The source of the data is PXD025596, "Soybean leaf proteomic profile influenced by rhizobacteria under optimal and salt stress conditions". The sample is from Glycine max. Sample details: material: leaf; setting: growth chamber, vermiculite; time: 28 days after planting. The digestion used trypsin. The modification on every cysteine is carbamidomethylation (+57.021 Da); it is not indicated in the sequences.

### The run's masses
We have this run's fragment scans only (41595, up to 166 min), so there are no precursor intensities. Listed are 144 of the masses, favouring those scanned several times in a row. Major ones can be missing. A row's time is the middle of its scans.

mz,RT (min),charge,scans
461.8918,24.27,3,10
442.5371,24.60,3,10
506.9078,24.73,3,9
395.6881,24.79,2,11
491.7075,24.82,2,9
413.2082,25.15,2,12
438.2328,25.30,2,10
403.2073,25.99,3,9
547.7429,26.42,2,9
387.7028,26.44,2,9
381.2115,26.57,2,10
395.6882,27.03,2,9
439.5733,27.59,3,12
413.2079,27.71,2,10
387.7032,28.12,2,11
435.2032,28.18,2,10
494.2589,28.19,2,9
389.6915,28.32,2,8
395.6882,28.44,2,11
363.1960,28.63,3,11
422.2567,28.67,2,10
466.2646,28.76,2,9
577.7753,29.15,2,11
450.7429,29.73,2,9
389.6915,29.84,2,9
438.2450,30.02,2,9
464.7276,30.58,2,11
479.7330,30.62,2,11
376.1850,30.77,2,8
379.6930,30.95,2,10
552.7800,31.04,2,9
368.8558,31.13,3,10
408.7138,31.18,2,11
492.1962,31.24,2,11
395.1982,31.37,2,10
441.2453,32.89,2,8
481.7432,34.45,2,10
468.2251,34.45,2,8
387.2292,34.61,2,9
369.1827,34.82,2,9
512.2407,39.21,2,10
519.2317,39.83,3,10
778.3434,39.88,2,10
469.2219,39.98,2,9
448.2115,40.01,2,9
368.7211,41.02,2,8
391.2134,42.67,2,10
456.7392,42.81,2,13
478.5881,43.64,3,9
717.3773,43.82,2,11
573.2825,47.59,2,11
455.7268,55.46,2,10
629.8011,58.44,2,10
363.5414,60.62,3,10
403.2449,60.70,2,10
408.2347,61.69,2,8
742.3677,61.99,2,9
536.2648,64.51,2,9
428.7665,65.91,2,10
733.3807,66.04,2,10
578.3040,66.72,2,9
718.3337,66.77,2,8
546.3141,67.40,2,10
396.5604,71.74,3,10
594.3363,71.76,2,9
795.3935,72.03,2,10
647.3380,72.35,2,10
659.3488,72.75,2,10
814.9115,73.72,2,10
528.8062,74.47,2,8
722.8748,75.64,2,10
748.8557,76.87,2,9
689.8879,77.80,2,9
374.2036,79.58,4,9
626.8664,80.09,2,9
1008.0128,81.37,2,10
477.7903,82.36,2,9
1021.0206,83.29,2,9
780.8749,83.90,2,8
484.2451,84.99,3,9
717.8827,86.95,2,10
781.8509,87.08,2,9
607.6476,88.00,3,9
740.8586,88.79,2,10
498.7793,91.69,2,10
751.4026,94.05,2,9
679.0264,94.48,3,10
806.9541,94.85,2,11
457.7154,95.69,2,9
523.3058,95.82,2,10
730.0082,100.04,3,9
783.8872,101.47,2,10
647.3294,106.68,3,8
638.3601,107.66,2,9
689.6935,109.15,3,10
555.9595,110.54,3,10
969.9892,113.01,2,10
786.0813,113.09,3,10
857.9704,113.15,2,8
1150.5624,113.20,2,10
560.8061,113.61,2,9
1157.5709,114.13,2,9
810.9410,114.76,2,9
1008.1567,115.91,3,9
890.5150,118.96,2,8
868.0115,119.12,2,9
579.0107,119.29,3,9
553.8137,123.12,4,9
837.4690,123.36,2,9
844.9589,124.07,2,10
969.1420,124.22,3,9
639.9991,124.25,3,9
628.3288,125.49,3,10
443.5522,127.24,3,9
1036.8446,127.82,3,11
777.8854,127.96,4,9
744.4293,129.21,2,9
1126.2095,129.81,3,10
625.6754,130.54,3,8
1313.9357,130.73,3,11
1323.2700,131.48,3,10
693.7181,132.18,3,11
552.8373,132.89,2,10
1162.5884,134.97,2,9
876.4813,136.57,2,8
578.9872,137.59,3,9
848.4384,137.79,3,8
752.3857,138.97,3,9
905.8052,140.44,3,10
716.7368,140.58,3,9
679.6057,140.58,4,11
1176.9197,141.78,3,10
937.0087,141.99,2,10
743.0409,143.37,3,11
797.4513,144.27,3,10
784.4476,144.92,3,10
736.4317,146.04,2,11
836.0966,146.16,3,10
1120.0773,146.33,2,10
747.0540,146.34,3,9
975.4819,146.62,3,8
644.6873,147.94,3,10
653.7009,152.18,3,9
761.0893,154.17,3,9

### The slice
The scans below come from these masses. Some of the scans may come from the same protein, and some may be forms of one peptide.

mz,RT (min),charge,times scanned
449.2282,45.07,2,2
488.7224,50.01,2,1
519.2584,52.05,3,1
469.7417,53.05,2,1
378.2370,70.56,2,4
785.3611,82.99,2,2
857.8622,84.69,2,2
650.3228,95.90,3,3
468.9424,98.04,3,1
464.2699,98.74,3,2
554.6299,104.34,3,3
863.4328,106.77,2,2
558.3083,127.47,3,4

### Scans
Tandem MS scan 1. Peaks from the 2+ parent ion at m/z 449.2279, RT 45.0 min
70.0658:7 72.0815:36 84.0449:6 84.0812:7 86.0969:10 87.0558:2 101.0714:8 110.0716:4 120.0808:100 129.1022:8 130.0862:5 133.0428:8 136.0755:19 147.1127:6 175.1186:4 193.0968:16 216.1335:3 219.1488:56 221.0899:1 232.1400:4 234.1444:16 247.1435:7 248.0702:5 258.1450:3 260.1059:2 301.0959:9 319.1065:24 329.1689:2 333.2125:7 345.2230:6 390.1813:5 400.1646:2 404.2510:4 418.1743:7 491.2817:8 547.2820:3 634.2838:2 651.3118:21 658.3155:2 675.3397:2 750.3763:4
ID: FVCSAVSK
Est. probability: 99%
Protein: a variant or close relative of Fructose-1,6-bisphosphatase, cytosolic (LOC100812684, I1LDG8)
Fragment assignments:
- 147.1127: y1 +K
- 234.1444: y2 +S
- 333.2125: y3 +V
- 404.2510: y4 +A
- 491.2817: y5 +S
- 651.3118: y6 +C
- 750.3763: y7 +V
- 247.1435: b2 +FV
- 129.1022: y1-H2O
- 130.0862: y1-NH3
- 216.1335: y2-H2O
- 634.2838: y6-NH3
- 219.1488: a2
- 248.0702: CS internal
- 258.1450: SAV internal
- 260.1059: VC internal
- 301.0959: CSA-H2O internal
- 319.1065: CSA internal
- 418.1743: VCSA internal
- 72.0815: imm. V
- 84.0812: imm. K-NH3
- 120.0808: imm. F
- 133.0428: imm. C(cam)

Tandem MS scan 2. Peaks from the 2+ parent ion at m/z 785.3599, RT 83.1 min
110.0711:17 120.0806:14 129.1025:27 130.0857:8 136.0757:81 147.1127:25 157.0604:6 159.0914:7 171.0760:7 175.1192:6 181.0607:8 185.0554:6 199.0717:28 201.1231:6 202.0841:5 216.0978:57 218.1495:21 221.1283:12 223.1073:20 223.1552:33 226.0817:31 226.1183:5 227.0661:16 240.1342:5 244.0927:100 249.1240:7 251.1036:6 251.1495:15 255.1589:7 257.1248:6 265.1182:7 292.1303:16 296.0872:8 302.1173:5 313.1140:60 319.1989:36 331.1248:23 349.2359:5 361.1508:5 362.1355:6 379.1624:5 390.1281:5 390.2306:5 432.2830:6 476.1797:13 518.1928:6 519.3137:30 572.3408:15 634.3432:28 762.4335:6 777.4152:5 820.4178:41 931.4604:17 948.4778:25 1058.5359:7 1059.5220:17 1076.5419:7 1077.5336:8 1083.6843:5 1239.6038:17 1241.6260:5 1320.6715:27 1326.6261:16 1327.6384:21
ID: NESYQQWDSLTAK
Est. probability: 99%
Protein: Uncharacterized protein (LOC100803466, I1LP25)
Fragment assignments:
- 147.1127: y1 +K
- 218.1495: y2 +A
- 319.1989: y3 +T
- 432.2830: y4 +L
- 519.3137: y5 +S
- 634.3432: y6 +D
- 820.4178: y7 +W
- 948.4778: y8 +Q
- 1076.5419: y9 +Q
- 1239.6038: y10 +Y
- 1326.6261: y11 +S
- 244.0927: b2 +NE
- 331.1248: b3 +S
- 129.1025: y1-H2O
- 130.0857: y1-NH3
- 201.1231: y2-NH3
- 931.4604: y8-NH3
- 1058.5359: y9-H2O
- 1059.5220: y9-NH3
- 226.0817: b2-H2O
- 227.0661: b2-NH3
- 313.1140: b3-H2O
- 476.1797: b4-H2O
- 216.0978: a2
- 223.1073: SY-CO internal
- 251.1036: SY internal
- 257.1248: QQ internal
- 292.1303: YQ internal
- 361.1508: SYQ-H2O internal
- 379.1624: SYQ internal
- 136.0757: imm. Y
- 159.0914: imm. W
- 1327.6384: y11 13C

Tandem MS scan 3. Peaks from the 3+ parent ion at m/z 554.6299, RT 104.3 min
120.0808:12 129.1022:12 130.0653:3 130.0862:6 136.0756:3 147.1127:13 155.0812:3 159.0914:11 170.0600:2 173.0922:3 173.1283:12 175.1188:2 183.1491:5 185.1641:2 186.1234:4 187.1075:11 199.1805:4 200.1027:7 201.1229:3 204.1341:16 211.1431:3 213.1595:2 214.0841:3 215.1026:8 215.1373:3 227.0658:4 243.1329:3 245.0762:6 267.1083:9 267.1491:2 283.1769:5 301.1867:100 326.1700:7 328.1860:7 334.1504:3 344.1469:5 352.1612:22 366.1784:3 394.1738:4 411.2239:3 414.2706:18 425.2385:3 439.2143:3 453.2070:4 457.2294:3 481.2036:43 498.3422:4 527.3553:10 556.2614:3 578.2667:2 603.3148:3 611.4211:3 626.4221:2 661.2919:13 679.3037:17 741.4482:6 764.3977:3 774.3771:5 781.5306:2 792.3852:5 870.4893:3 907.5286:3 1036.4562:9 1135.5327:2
ID: DVHEPTIEDVLLPGK
Est. probability: 99%
Protein: a variant or close relative of Fructose-1,6-bisphosphatase, cytosolic (LOC100812684, I1LDG8)
Fragment assignments:
- 147.1127: y1 +K
- 204.1341: y2 +G
- 301.1867: y3 +P
- 414.2706: y4 +L
- 527.3553: y5 +L
- 626.4221: y6 +V
- 741.4482: y7 +D
- 870.4893: y8 +E
- 215.1026: b2 +DV
- 352.1612: b3 +H
- 481.2036: b4 +E
- 679.3037: b6 +PT
- 792.3852: b7 +I
- 1036.4562: b9 +ED
- 1135.5327: b10 +V
- 129.1022: y1-H2O
- 130.0862: y1-NH3
- 186.1234: y2-H2O
- 283.1769: y3-H2O
- 334.1504: b3-H2O
- 661.2919: b6-H2O
- 774.3771: b7-H2O
- 187.1075: a2
- 453.2070: a4
- 764.3977: a7
- 155.0812: PG internal
- 183.1491: LP-CO internal
- 185.1641: VL-CO internal
- 211.1431: LP internal
- 213.1595: VL internal
- 215.1373: TI internal
- 227.0658: ED-H2O internal
- 243.1329: IE internal
- 245.0762: ED internal
- 267.1083: HE internal
- 328.1860: DVL internal
- 344.1469: EDV internal
- 366.1784: VHE internal
- 457.2294: IEDV internal
- 556.2614: PTIED internal

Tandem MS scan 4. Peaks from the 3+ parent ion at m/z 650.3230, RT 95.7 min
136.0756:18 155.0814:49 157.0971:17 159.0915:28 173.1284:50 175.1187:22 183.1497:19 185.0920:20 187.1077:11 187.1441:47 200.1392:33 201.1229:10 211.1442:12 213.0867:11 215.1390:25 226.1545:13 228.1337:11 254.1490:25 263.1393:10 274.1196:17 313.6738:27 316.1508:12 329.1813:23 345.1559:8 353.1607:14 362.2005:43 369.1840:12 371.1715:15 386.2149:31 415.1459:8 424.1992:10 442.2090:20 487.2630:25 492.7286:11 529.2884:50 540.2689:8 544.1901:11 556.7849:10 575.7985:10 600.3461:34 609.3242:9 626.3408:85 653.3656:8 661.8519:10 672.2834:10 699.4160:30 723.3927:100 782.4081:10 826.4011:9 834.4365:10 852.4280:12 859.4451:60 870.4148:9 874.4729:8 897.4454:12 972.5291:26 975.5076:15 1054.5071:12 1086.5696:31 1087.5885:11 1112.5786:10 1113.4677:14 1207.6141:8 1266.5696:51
ID: IPSWAKPDSDEPPPWAR
Est. probability: 99%
Protein: Uncharacterized protein (C6SXT6)
Fragment assignments:
- 175.1187: y1 +R
- 529.2884: y4 +PWA
- 626.3408: y5 +P
- 313.6738: y5++
- 723.3927: y6 +P
- 362.2005: y6++
- 852.4280: y7 +E
- 1266.5696: y11
- 826.4011: y14++ +WAK
- 211.1442: b2 +IP
- 183.1497: a2
- 345.1559: SWA internal
- 353.1607: PSW-H2O internal
- 371.1715: PSW internal
- 415.1459: PDSD internal
- 442.2090: PSWA internal
- 544.1901: PDSDE internal
- 159.0915: imm. W
Likely interfering peptide: TLNLCVLTPNR, charge 2, m/z 650.85; its peaks: b2 215.1390, b3 329.1813, y3 386.2149, y4 487.2630, y5 600.3461, y6 699.4160, y7 859.4451, y8 972.5291, y9 1086.5696

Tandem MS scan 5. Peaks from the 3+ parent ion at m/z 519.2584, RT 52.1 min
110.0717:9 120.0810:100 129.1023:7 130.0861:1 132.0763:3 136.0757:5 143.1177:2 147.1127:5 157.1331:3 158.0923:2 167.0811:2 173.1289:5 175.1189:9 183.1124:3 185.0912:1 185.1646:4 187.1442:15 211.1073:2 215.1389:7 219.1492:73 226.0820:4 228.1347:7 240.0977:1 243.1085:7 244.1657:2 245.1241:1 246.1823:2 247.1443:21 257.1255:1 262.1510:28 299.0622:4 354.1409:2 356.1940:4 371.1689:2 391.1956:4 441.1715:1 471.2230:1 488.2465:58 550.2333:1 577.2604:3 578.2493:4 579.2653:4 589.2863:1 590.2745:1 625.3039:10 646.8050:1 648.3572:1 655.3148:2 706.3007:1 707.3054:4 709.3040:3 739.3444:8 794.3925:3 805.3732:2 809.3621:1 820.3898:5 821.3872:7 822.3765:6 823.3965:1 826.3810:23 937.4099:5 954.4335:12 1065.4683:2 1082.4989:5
ID: FVLNQQSNHPESR
Est. probability: 99%
Protein: Fructose-1,6-bisphosphatase, cytosolic (LOC100812684, I1LDG8)
Fragment assignments:
- 175.1189: y1 +R
- 262.1510: y2 +S
- 391.1956: y3 +E
- 488.2465: y4 +P
- 625.3039: y5 +H
- 739.3444: y6 +N
- 826.3810: y7 +S
- 954.4335: y8 +Q
- 1082.4989: y9 +Q
- 655.3148: y11++ +LN
- 247.1443: b2 +FV
- 158.0923: y1-NH3
- 245.1241: y2-NH3
- 471.2230: y4-NH3
- 937.4099: y8-NH3
- 1065.4683: y9-NH3
- 646.8050: y11-NH3++
- 219.1492: a2
- 228.1347: LN internal
- 243.1085: NQ internal
- 257.1255: QQ internal
- 356.1940: LNQ internal
- 371.1689: NQQ internal
- 110.0717: imm. H
- 120.0810: imm. F

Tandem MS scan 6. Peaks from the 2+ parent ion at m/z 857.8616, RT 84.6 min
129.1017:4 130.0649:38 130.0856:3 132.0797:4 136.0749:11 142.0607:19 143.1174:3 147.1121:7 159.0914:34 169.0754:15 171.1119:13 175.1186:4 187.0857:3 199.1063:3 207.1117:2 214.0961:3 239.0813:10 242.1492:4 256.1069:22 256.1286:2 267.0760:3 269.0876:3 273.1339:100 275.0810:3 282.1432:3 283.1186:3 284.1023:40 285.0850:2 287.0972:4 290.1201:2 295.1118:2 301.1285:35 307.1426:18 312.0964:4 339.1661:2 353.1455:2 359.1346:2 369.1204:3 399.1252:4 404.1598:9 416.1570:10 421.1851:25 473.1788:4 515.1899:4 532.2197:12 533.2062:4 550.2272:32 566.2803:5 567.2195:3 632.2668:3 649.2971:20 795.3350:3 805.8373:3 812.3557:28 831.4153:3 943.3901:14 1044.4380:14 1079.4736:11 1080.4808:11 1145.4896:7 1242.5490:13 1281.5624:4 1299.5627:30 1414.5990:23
ID: NWDGPTTMYVENCK
Est. probability: 99%
Protein: a variant or close relative of Fructose-1,6-bisphosphatase, cytosolic (LOC100812684, I1LDG8)
Fragment assignments:
- 147.1121: y1 +K
- 307.1426: y2 +C
- 421.1851: y3 +N
- 550.2272: y4 +E
- 649.2971: y5 +V
- 812.3557: y6 +Y
- 943.3901: y7 +M
- 1044.4380: y8 +T
- 1145.4896: y9 +T
- 1242.5490: y10 +P
- 1299.5627: y11 +G
- 1414.5990: y12 +D
- 301.1285: b2 +NW
- 416.1570: b3 +D
- 473.1788: b4 +G
- 129.1017: y1-H2O
- 130.0856: y1-NH3
- 290.1201: y2-NH3
- 404.1598: y3-NH3
- 532.2197: y4-H2O
- 533.2062: y4-NH3
- 632.2668: y5-NH3
- 795.3350: y6-NH3
- 1281.5624: y11-H2O
- 283.1186: b2-H2O
- 284.1023: b2-NH3
- 399.1252: b3-NH3
- 273.1339: a2
- 171.1119: PT-CO internal
- 199.1063: PT internal
- 256.1286: GPT internal
- 275.0810: NC internal
- 295.1118: MY internal
- 359.1346: WDG internal
- 136.0749: imm. Y
- 159.0914: imm. W

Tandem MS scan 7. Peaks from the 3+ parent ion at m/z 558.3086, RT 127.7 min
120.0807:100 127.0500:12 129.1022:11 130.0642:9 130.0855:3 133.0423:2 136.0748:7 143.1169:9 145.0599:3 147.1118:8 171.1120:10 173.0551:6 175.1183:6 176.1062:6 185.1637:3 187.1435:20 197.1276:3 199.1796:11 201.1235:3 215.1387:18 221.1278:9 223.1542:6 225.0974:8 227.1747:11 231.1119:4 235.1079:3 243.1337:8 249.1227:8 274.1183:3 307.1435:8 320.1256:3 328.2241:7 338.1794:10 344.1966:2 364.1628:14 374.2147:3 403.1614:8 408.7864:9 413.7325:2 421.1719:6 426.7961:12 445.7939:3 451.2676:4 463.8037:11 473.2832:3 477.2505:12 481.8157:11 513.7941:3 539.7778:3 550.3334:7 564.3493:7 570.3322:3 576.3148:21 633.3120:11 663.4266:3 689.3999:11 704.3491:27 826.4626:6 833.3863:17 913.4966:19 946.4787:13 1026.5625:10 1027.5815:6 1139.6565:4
ID: GDFTILLSHIVLGCK
Est. probability: 99%
Protein: a variant or close relative of Fructose-1,6-bisphosphatase, cytosolic (LOC100812684, I1LDG8)
Fragment assignments:
- 147.1118: y1 +K
- 307.1435: y2 +C
- 364.1628: y3 +G
- 477.2505: y4 +L
- 576.3148: y5 +V
- 689.3999: y6 +I
- 826.4626: y7 +H
- 413.7325: y7++
- 913.4966: y8 +S
- 1026.5625: y9 +L
- 513.7941: y9++
- 1139.6565: y10 +L
- 570.3322: y10++
- 173.0551: b2 +GD
- 320.1256: b3 +F
- 421.1719: b4 +T
- 129.1022: y1-H2O
- 130.0855: y1-NH3
- 403.1614: b4-H2O
- 145.0599: a2
- 187.1435: TI-CO internal
- 197.1276: TI-H2O internal
- 199.1796: IL-CO internal
- 201.1235: LS internal
- 215.1387: TI internal
- 221.1278: FT-CO internal
- 225.0974: SH internal
- 227.1747: IL internal
- 231.1119: FT-H2O internal
- 249.1227: FT internal
- 328.2241: TIL internal
- 338.1794: LSH internal
- 451.2676: LLSH internal
- 120.0807: imm. F
- 133.0423: imm. C(cam)
Likely interfering peptide: VALEACVQAR, charge 2, m/z 558.79; its peaks: b2 171.1120, y1 175.1183, y3 374.2147, y4 473.2832, y5 633.3120, y6 704.3491, y7 833.3863, y8 946.4787

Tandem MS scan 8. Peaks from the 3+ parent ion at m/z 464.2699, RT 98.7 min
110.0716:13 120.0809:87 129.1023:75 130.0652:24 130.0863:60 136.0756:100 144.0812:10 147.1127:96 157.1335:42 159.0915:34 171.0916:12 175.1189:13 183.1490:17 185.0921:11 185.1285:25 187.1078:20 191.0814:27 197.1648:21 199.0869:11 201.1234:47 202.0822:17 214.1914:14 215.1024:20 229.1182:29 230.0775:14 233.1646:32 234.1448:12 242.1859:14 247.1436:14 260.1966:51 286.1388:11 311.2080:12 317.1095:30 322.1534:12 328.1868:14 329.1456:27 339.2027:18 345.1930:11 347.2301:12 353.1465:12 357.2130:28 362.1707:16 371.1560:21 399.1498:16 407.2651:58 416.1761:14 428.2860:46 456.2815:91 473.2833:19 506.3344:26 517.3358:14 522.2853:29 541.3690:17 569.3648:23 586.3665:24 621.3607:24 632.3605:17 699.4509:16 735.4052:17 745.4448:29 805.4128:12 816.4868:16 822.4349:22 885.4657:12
ID: KLDVLSNDVFIK
Est. probability: 99%
Protein: Fructose-1,6-bisphosphatase, cytosolic (LOC100812684, I1LDG8)
Fragment assignments:
- 147.1127: y1 +K
- 260.1966: y2 +I
- 407.2651: y3 +F
- 506.3344: y4 +V
- 621.3607: y5 +D
- 735.4052: y6 +N
- 822.4349: y7 +S
- 242.1859: b2 +KL
- 357.2130: b3 +D
- 456.2815: b4 +V
- 569.3648: b5 +L
- 885.4657: b8 +SND
- 129.1023: y1-H2O
- 130.0863: y1-NH3
- 805.4128: y7-NH3
- 339.2027: b3-H2O
- 214.1914: a2
- 428.2860: a4
- 541.3690: a5
- 317.1095: SND internal
- 328.1868: LDV internal
- 329.1456: NDV internal
- 362.1707: DVF internal
- 416.1761: SNDV internal
- 120.0809: imm. F

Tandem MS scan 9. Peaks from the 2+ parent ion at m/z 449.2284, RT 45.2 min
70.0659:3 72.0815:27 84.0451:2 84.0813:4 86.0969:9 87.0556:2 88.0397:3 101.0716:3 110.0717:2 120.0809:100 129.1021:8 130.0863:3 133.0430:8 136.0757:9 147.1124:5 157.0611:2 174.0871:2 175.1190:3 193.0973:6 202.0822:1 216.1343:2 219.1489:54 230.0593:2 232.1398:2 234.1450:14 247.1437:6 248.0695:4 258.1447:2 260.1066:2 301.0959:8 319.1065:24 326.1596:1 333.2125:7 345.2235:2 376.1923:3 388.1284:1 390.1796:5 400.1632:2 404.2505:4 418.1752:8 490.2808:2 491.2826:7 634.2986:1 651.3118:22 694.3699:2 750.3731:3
Same precursor as scan 1 and at about the same time. Shared peaks include scan 1's b2, y1, y2, y3, y4, y5, y6 and y7.
ID: FVCSAVSK
Est. probability: 99%
Protein: a variant or close relative of Fructose-1,6-bisphosphatase, cytosolic (LOC100812684, I1LDG8)
Fragment assignments:
- 147.1124: y1 +K
- 234.1450: y2 +S
- 333.2125: y3 +V
- 404.2505: y4 +A
- 491.2826: y5 +S
- 651.3118: y6 +C
- 326.1596: y6++
- 750.3731: y7 +V
- 247.1437: b2 +FV
- 129.1021: y1-H2O
- 130.0863: y1-NH3
- 216.1343: y2-H2O
- 219.1489: a2
- 230.0593: CS-H2O internal
- 248.0695: CS internal
- 258.1447: SAV internal
- 260.1066: VC internal
- 301.0959: CSA-H2O internal
- 319.1065: CSA internal
- 418.1752: VCSA internal
- 72.0815: imm. V
- 84.0813: imm. K-NH3
- 120.0809: imm. F
- 133.0430: imm. C(cam)

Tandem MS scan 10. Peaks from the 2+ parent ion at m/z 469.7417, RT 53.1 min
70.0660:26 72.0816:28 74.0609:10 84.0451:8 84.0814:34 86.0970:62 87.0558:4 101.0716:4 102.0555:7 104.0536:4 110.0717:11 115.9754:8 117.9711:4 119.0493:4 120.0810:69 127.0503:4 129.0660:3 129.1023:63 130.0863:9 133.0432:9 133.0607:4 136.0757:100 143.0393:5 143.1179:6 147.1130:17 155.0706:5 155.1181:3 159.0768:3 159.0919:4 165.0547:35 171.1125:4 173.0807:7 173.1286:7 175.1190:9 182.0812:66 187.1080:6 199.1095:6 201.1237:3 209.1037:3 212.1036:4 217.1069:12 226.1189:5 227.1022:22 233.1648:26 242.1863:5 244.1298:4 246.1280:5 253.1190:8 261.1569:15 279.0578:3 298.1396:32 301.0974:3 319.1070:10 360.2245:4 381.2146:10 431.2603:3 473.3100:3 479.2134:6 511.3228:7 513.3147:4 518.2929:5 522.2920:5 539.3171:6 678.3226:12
ID: FLCSAVNK
Est. probability: 99%
Protein: Fructose-1,6-bisphosphatase, cytosolic (LOC100812684, I1LDG8)
Fragment assignments:
- 147.1130: y1 +K
- 360.2245: y3 +VN
- 431.2603: y4 +A
- 518.2929: y5 +S
- 261.1569: b2 +FL
- 678.3226: b6
- 129.1023: y1-H2O
- 130.0863: y1-NH3
- 244.1298: y2-NH3
- 233.1648: a2
- 301.0974: CSA-H2O internal
- 319.1070: CSA internal
- 72.0816: imm. V
- 84.0814: imm. K-NH3
- 86.0970: imm. L/I
- 87.0558: imm. N
- 120.0810: imm. F
- 133.0432: imm. C(cam)

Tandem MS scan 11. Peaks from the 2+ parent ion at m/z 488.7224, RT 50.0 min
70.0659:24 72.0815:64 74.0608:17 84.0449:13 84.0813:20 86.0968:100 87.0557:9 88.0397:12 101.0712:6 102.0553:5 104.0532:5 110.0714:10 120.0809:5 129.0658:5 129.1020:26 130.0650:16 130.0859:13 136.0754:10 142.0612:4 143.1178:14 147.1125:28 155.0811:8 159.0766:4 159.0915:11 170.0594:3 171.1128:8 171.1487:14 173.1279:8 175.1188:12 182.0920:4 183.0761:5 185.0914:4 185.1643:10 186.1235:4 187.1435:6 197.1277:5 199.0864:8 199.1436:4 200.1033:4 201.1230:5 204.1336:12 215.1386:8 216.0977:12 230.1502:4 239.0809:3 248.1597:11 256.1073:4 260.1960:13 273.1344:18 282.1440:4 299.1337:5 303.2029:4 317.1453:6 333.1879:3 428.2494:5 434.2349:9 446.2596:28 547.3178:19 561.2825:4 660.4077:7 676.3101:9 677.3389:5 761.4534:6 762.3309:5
ID: NWDDPTTK
Est. probability: 99%
Protein: Fructose-1,6-bisphosphatase, cytosolic (LOC100812684, I1LDG8)
Fragment assignments:
- 147.1125: y1 +K
- 248.1597: y2 +T
- 446.2596: y4 +PT
- 561.2825: y5 +D
- 676.3101: y6 +D
- 129.1020: y1-H2O
- 130.0859: y1-NH3
- 230.1502: y2-H2O
- 428.2494: y4-H2O
- 87.0557: a1
- 273.1344: a2
- 70.0659: imm. P
- 74.0608: imm. T
- 84.0813: imm. K-NH3
- 88.0397: imm. D
- 159.0915: imm. W

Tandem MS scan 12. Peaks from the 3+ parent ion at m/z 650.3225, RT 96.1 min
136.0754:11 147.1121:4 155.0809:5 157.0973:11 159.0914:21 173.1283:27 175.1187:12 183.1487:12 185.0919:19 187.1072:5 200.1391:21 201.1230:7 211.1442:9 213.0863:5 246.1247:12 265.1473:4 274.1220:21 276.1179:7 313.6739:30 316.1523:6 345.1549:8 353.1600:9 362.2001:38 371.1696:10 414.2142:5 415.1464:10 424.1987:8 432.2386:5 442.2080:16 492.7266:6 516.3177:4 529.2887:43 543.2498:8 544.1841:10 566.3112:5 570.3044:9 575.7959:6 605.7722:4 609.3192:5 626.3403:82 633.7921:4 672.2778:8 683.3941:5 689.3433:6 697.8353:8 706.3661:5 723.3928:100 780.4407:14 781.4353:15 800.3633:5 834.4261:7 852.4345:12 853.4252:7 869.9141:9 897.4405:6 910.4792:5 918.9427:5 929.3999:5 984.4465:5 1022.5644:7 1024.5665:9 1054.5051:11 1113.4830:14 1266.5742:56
Same precursor as scan 4 and at about the same time. Shared peaks include scan 4's y1, y4, y5, y5++, y6, y6++, y7 and y11.
ID: IPSWAKPDSDEPPPWAR
Est. probability: 99%
Protein: Uncharacterized protein (C6SXT6)
Fragment assignments:
- 175.1187: y1 +R
- 432.2386: y3 +WA
- 529.2887: y4 +P
- 265.1473: y4++
- 626.3403: y5 +P
- 313.6739: y5++
- 723.3928: y6 +P
- 362.2001: y6++
- 852.4345: y7 +E
- 1266.5742: y11
- 633.7921: y11++
- 697.8353: y12++ +K
- 869.9141: y15++ +SWA
- 211.1442: b2 +IP
- 780.4407: b7
- 609.3192: y5-NH3
- 706.3661: y6-NH3
- 834.4261: y7-H2O
- 183.1487: a2
- 157.0973: PS-CO internal
- 185.0919: PS internal
- 200.1391: AK internal
- 213.0863: PD internal
- 345.1549: SWA internal
- 353.1600: PSW-H2O internal
- 371.1696: PSW internal
- 415.1464: PDSD internal
- 442.2080: PSWA internal
- 544.1841: PDSDE internal
- 570.3044: PSWAK internal
- 159.0914: imm. W

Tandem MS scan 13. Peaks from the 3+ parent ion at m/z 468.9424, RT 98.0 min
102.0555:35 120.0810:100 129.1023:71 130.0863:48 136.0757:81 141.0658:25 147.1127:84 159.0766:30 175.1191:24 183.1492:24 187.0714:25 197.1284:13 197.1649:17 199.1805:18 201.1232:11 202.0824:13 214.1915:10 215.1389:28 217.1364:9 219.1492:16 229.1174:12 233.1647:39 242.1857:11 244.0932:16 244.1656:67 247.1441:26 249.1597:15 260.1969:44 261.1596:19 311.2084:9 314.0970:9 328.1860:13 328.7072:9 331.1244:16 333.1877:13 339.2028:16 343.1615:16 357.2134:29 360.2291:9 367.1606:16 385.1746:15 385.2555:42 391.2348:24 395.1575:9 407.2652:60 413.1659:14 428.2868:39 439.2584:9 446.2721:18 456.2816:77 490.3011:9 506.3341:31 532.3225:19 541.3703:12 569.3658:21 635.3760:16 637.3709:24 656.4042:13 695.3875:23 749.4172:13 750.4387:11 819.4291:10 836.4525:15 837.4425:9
ID: KLDVLSNEVFIK
Est. probability: 99%
Protein: a variant or close relative of Fructose-1,6-bisphosphatase, cytosolic (LOC100812684, I1LDG8)
Fragment assignments:
- 147.1127: y1 +K
- 260.1969: y2 +I
- 407.2652: y3 +F
- 506.3341: y4 +V
- 635.3760: y5 +E
- 749.4172: y6 +N
- 836.4525: y7 +S
- 242.1857: b2 +KL
- 357.2134: b3 +D
- 456.2816: b4 +V
- 569.3658: b5 +L
- 656.4042: b6 +S
- 129.1023: y1-H2O
- 130.0863: y1-NH3
- 819.4291: y7-NH3
- 339.2028: b3-H2O
- 439.2584: b4-NH3
- 214.1915: a2
- 428.2868: a4
- 541.3703: a5
- 328.1860: LDV internal
- 331.1244: SNE internal
- 343.1615: NEV internal
- 360.2291: VFI internal
- 102.0555: imm. E
- 120.0810: imm. F

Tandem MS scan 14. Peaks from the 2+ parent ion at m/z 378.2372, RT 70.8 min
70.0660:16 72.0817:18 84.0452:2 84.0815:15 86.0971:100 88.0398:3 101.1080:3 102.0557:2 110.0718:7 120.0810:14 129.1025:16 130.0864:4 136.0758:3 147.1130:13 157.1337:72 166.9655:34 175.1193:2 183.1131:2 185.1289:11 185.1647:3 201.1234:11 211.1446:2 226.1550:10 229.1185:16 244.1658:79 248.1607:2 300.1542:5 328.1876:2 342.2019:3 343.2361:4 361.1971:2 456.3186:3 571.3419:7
ID: ALDLVPK
Est. probability: 98%
Protein: Fructose-1,6-bisphosphatase, cytosolic (LOC100812684, I1LDG8)
Fragment assignments:
- 147.1130: y1 +K
- 244.1658: y2 +P
- 343.2361: y3 +V
- 456.3186: y4 +L
- 571.3419: y5 +D
- 185.1289: b2 +AL
- 300.1542: b3 +D
- 129.1025: y1-H2O
- 130.0864: y1-NH3
- 226.1550: y2-H2O
- 157.1337: a2
- 201.1234: LD-CO internal
- 229.1185: LD internal
- 328.1876: DLV internal
- 342.2019: LDL internal
- 70.0660: imm. P
- 72.0817: imm. V
- 84.0815: imm. K-NH3
- 86.0971: imm. L/I
- 88.0398: imm. D
- 101.1080: imm. K

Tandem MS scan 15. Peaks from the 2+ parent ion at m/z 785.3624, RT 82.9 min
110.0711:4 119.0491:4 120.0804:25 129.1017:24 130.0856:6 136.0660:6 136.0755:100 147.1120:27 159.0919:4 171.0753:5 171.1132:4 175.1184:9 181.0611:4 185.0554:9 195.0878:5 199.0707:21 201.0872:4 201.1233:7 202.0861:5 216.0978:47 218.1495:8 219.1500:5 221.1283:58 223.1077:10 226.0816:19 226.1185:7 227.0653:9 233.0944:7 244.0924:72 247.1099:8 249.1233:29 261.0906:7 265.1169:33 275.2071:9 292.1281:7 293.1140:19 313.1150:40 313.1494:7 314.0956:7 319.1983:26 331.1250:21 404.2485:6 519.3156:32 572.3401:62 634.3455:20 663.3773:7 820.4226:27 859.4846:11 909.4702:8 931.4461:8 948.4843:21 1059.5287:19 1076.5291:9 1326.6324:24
Same precursor as scan 2 and at about the same time. Recurring here: that scan's y2, y3, y5, y6, y7, y8, y9 and y11.
ID: NESYQQWDSLTAK
Est. probability: 99%
Protein: Uncharacterized protein (LOC100803466, I1LP25)
Fragment assignments:
- 147.1120: y1 +K
- 218.1495: y2 +A
- 319.1983: y3 +T
- 519.3156: y5 +SL
- 634.3455: y6 +D
- 820.4226: y7 +W
- 948.4843: y8 +Q
- 1076.5291: y9 +Q
- 1326.6324: y11 +SY
- 244.0924: b2 +NE
- 331.1250: b3 +S
- 129.1017: y1-H2O
- 130.0856: y1-NH3
- 201.1233: y2-NH3
- 931.4461: y8-NH3
- 1059.5287: y9-NH3
- 226.0816: b2-H2O
- 227.0653: b2-NH3
- 313.1150: b3-H2O
- 314.0956: b3-NH3
- 216.0978: a2
- 292.1281: YQ internal
- 136.0755: imm. Y
- 159.0919: imm. W

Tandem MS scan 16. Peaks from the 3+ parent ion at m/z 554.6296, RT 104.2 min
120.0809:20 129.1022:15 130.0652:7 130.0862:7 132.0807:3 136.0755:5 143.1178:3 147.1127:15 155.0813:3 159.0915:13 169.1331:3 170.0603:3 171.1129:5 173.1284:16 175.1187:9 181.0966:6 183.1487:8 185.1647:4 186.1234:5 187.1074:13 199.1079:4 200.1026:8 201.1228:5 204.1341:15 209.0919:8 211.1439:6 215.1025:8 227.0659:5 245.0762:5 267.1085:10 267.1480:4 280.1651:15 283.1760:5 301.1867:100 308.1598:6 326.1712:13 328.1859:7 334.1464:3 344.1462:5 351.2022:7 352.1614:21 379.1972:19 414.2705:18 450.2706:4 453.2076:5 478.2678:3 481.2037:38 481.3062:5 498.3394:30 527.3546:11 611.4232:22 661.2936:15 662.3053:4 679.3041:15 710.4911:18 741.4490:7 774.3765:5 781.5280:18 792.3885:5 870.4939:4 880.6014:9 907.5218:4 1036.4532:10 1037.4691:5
The same precursor as scan 3 and at about the same time. Recurring here: that scan's b9, y1, y2, y3, y4, y5, y7 and y8.
ID: DVHEPTIEDVLLPGK
Est. probability: 99%
Protein: a variant or close relative of Fructose-1,6-bisphosphatase, cytosolic (LOC100812684, I1LDG8)
Fragment assignments:
- 147.1127: y1 +K
- 204.1341: y2 +G
- 301.1867: y3 +P
- 414.2705: y4 +L
- 527.3546: y5 +L
- 741.4490: y7 +DV
- 870.4939: y8 +E
- 215.1025: b2 +DV
- 352.1614: b3 +H
- 481.2037: b4 +E
- 679.3041: b6 +PT
- 792.3885: b7 +I
- 1036.4532: b9 +ED
- 129.1022: y1-H2O
- 130.0862: y1-NH3
- 186.1234: y2-H2O
- 283.1760: y3-H2O
- 661.2936: b6-H2O
- 774.3765: b7-H2O
- 187.1074: a2
- 453.2076: a4
- 155.0813: PG internal
- 171.1129: PT-CO internal
- 181.0966: PT-H2O internal
- 183.1487: LP-CO internal
- 199.1079: PT internal
- 211.1439: LP internal
- 227.0659: ED-H2O internal
- 245.0762: ED internal
- 267.1085: HE internal
- 328.1859: DVL internal
- 344.1462: EDV internal

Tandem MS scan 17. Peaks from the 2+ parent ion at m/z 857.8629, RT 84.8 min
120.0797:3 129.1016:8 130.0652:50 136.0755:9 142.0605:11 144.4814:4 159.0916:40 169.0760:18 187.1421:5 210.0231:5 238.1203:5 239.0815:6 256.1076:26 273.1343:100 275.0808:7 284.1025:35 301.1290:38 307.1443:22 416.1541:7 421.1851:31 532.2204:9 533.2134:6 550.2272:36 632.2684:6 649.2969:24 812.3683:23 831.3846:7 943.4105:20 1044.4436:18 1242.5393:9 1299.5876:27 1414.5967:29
The same precursor as scan 6 and at about the same time. The peaks in common include that scan's y4, y5, y6, y7, y8, y10, y11 and y12.
ID: NWDGPTTMYVENCK
Est. probability: 99%
Protein: a variant or close relative of Fructose-1,6-bisphosphatase, cytosolic (LOC100812684, I1LDG8)
Fragment assignments:
- 307.1443: y2 +CK
- 421.1851: y3 +N
- 550.2272: y4 +E
- 649.2969: y5 +V
- 812.3683: y6 +Y
- 943.4105: y7 +M
- 1044.4436: y8 +T
- 1242.5393: y10 +PT
- 1299.5876: y11 +G
- 1414.5967: y12 +D
- 301.1290: b2 +NW
- 416.1541: b3 +D
- 129.1016: y1-H2O
- 532.2204: y4-H2O
- 632.2684: y5-NH3
- 284.1025: b2-NH3
- 273.1343: a2
- 275.0808: NC internal
- 136.0755: imm. Y
- 159.0916: imm. W

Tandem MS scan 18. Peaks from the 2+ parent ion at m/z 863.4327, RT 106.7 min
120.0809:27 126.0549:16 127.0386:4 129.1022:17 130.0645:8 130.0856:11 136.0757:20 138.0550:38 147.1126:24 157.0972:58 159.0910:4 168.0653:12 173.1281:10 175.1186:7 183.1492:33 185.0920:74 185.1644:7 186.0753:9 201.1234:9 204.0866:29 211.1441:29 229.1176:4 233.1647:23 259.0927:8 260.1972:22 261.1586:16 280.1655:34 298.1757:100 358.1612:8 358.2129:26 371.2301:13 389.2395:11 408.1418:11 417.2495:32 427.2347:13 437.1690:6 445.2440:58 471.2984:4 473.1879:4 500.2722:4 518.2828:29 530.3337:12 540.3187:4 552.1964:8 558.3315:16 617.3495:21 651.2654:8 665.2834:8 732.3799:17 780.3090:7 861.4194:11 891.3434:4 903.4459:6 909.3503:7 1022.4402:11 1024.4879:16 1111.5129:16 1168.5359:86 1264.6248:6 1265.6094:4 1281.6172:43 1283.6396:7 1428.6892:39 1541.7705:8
ID: SPIFLGSYEDVEEIK
Est. probability: 99%
Protein: Fructose-1,6-bisphosphatase, cytosolic (LOC100812684, I1LDG8)
Fragment assignments:
- 147.1126: y1 +K
- 260.1972: y2 +I
- 389.2395: y3 +E
- 518.2828: y4 +E
- 617.3495: y5 +V
- 732.3799: y6 +D
- 861.4194: y7 +E
- 1024.4879: y8 +Y
- 1111.5129: y9 +S
- 1168.5359: y10 +G
- 1281.6172: y11 +L
- 1428.6892: y12 +F
- 1541.7705: y13 +I
- 185.0920: b2 +SP
- 298.1757: b3 +I
- 445.2440: b4 +F
- 558.3315: b5 +L
- 129.1022: y1-H2O
- 130.0856: y1-NH3
- 371.2301: y3-H2O
- 500.2722: y4-H2O
- 280.1655: b3-H2O
- 427.2347: b4-H2O
- 540.3187: b5-H2O
- 157.0972: a2
- 417.2495: a4
- 530.3337: a5
- 183.1492: PI-CO internal
- 201.1234: VE-CO internal
- 211.1441: PI internal
- 229.1176: VE internal
- 233.1647: IF-CO internal
- 259.0927: EE internal
- 261.1586: IF internal
- 358.1612: VEE internal
- 358.2129: PIF internal
- 408.1418: YED internal
- 437.1690: GSYE internal
- 471.2984: PIFL internal
- 473.1879: EDVE internal
- 120.0809: imm. F
- 136.0757: imm. Y

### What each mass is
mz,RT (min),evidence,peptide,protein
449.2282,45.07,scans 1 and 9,FVCSAVSK,"a variant or close relative of Fructose-1,6-bisphosphatase, cytosolic (I1LDG8)"
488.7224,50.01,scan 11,NWDDPTTK,"Fructose-1,6-bisphosphatase, cytosolic (I1LDG8)"
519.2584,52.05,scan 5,FVLNQQSNHPESR,"Fructose-1,6-bisphosphatase, cytosolic (I1LDG8)"
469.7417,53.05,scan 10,FLCSAVNK,"Fructose-1,6-bisphosphatase, cytosolic (I1LDG8)"
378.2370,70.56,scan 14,ALDLVPK,"Fructose-1,6-bisphosphatase, cytosolic (I1LDG8)"
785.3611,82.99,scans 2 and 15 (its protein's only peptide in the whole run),NESYQQWDSLTAK,Uncharacterized protein (I1LP25) (rests on one peptide)
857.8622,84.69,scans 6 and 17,NWDGPTTMYVENCK,"a variant or close relative of Fructose-1,6-bisphosphatase, cytosolic (I1LDG8)"
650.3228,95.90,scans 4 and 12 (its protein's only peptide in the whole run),IPSWAKPDSDEPPPWAR,Uncharacterized protein (C6SXT6) (rests on one peptide)
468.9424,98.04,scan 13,KLDVLSNEVFIK,"a variant or close relative of Fructose-1,6-bisphosphatase, cytosolic (I1LDG8)"
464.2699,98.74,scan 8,KLDVLSNDVFIK,"Fructose-1,6-bisphosphatase, cytosolic (I1LDG8)"
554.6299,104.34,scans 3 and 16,DVHEPTIEDVLLPGK,"a variant or close relative of Fructose-1,6-bisphosphatase, cytosolic (I1LDG8)"
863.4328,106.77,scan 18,SPIFLGSYEDVEEIK,"Fructose-1,6-bisphosphatase, cytosolic (I1LDG8)"
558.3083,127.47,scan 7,GDFTILLSHIVLGCK,"a variant or close relative of Fructose-1,6-bisphosphatase, cytosolic (I1LDG8)"

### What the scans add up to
- Scans 1, 3, 5, 6, 7, 8, 9, 10, 11, 13, 14, 16, 17 and 18: 11 peptides of Fructose-1,6-bisphosphatase, cytosolic (LOC100812684, I1LDG8) or of its close relatives.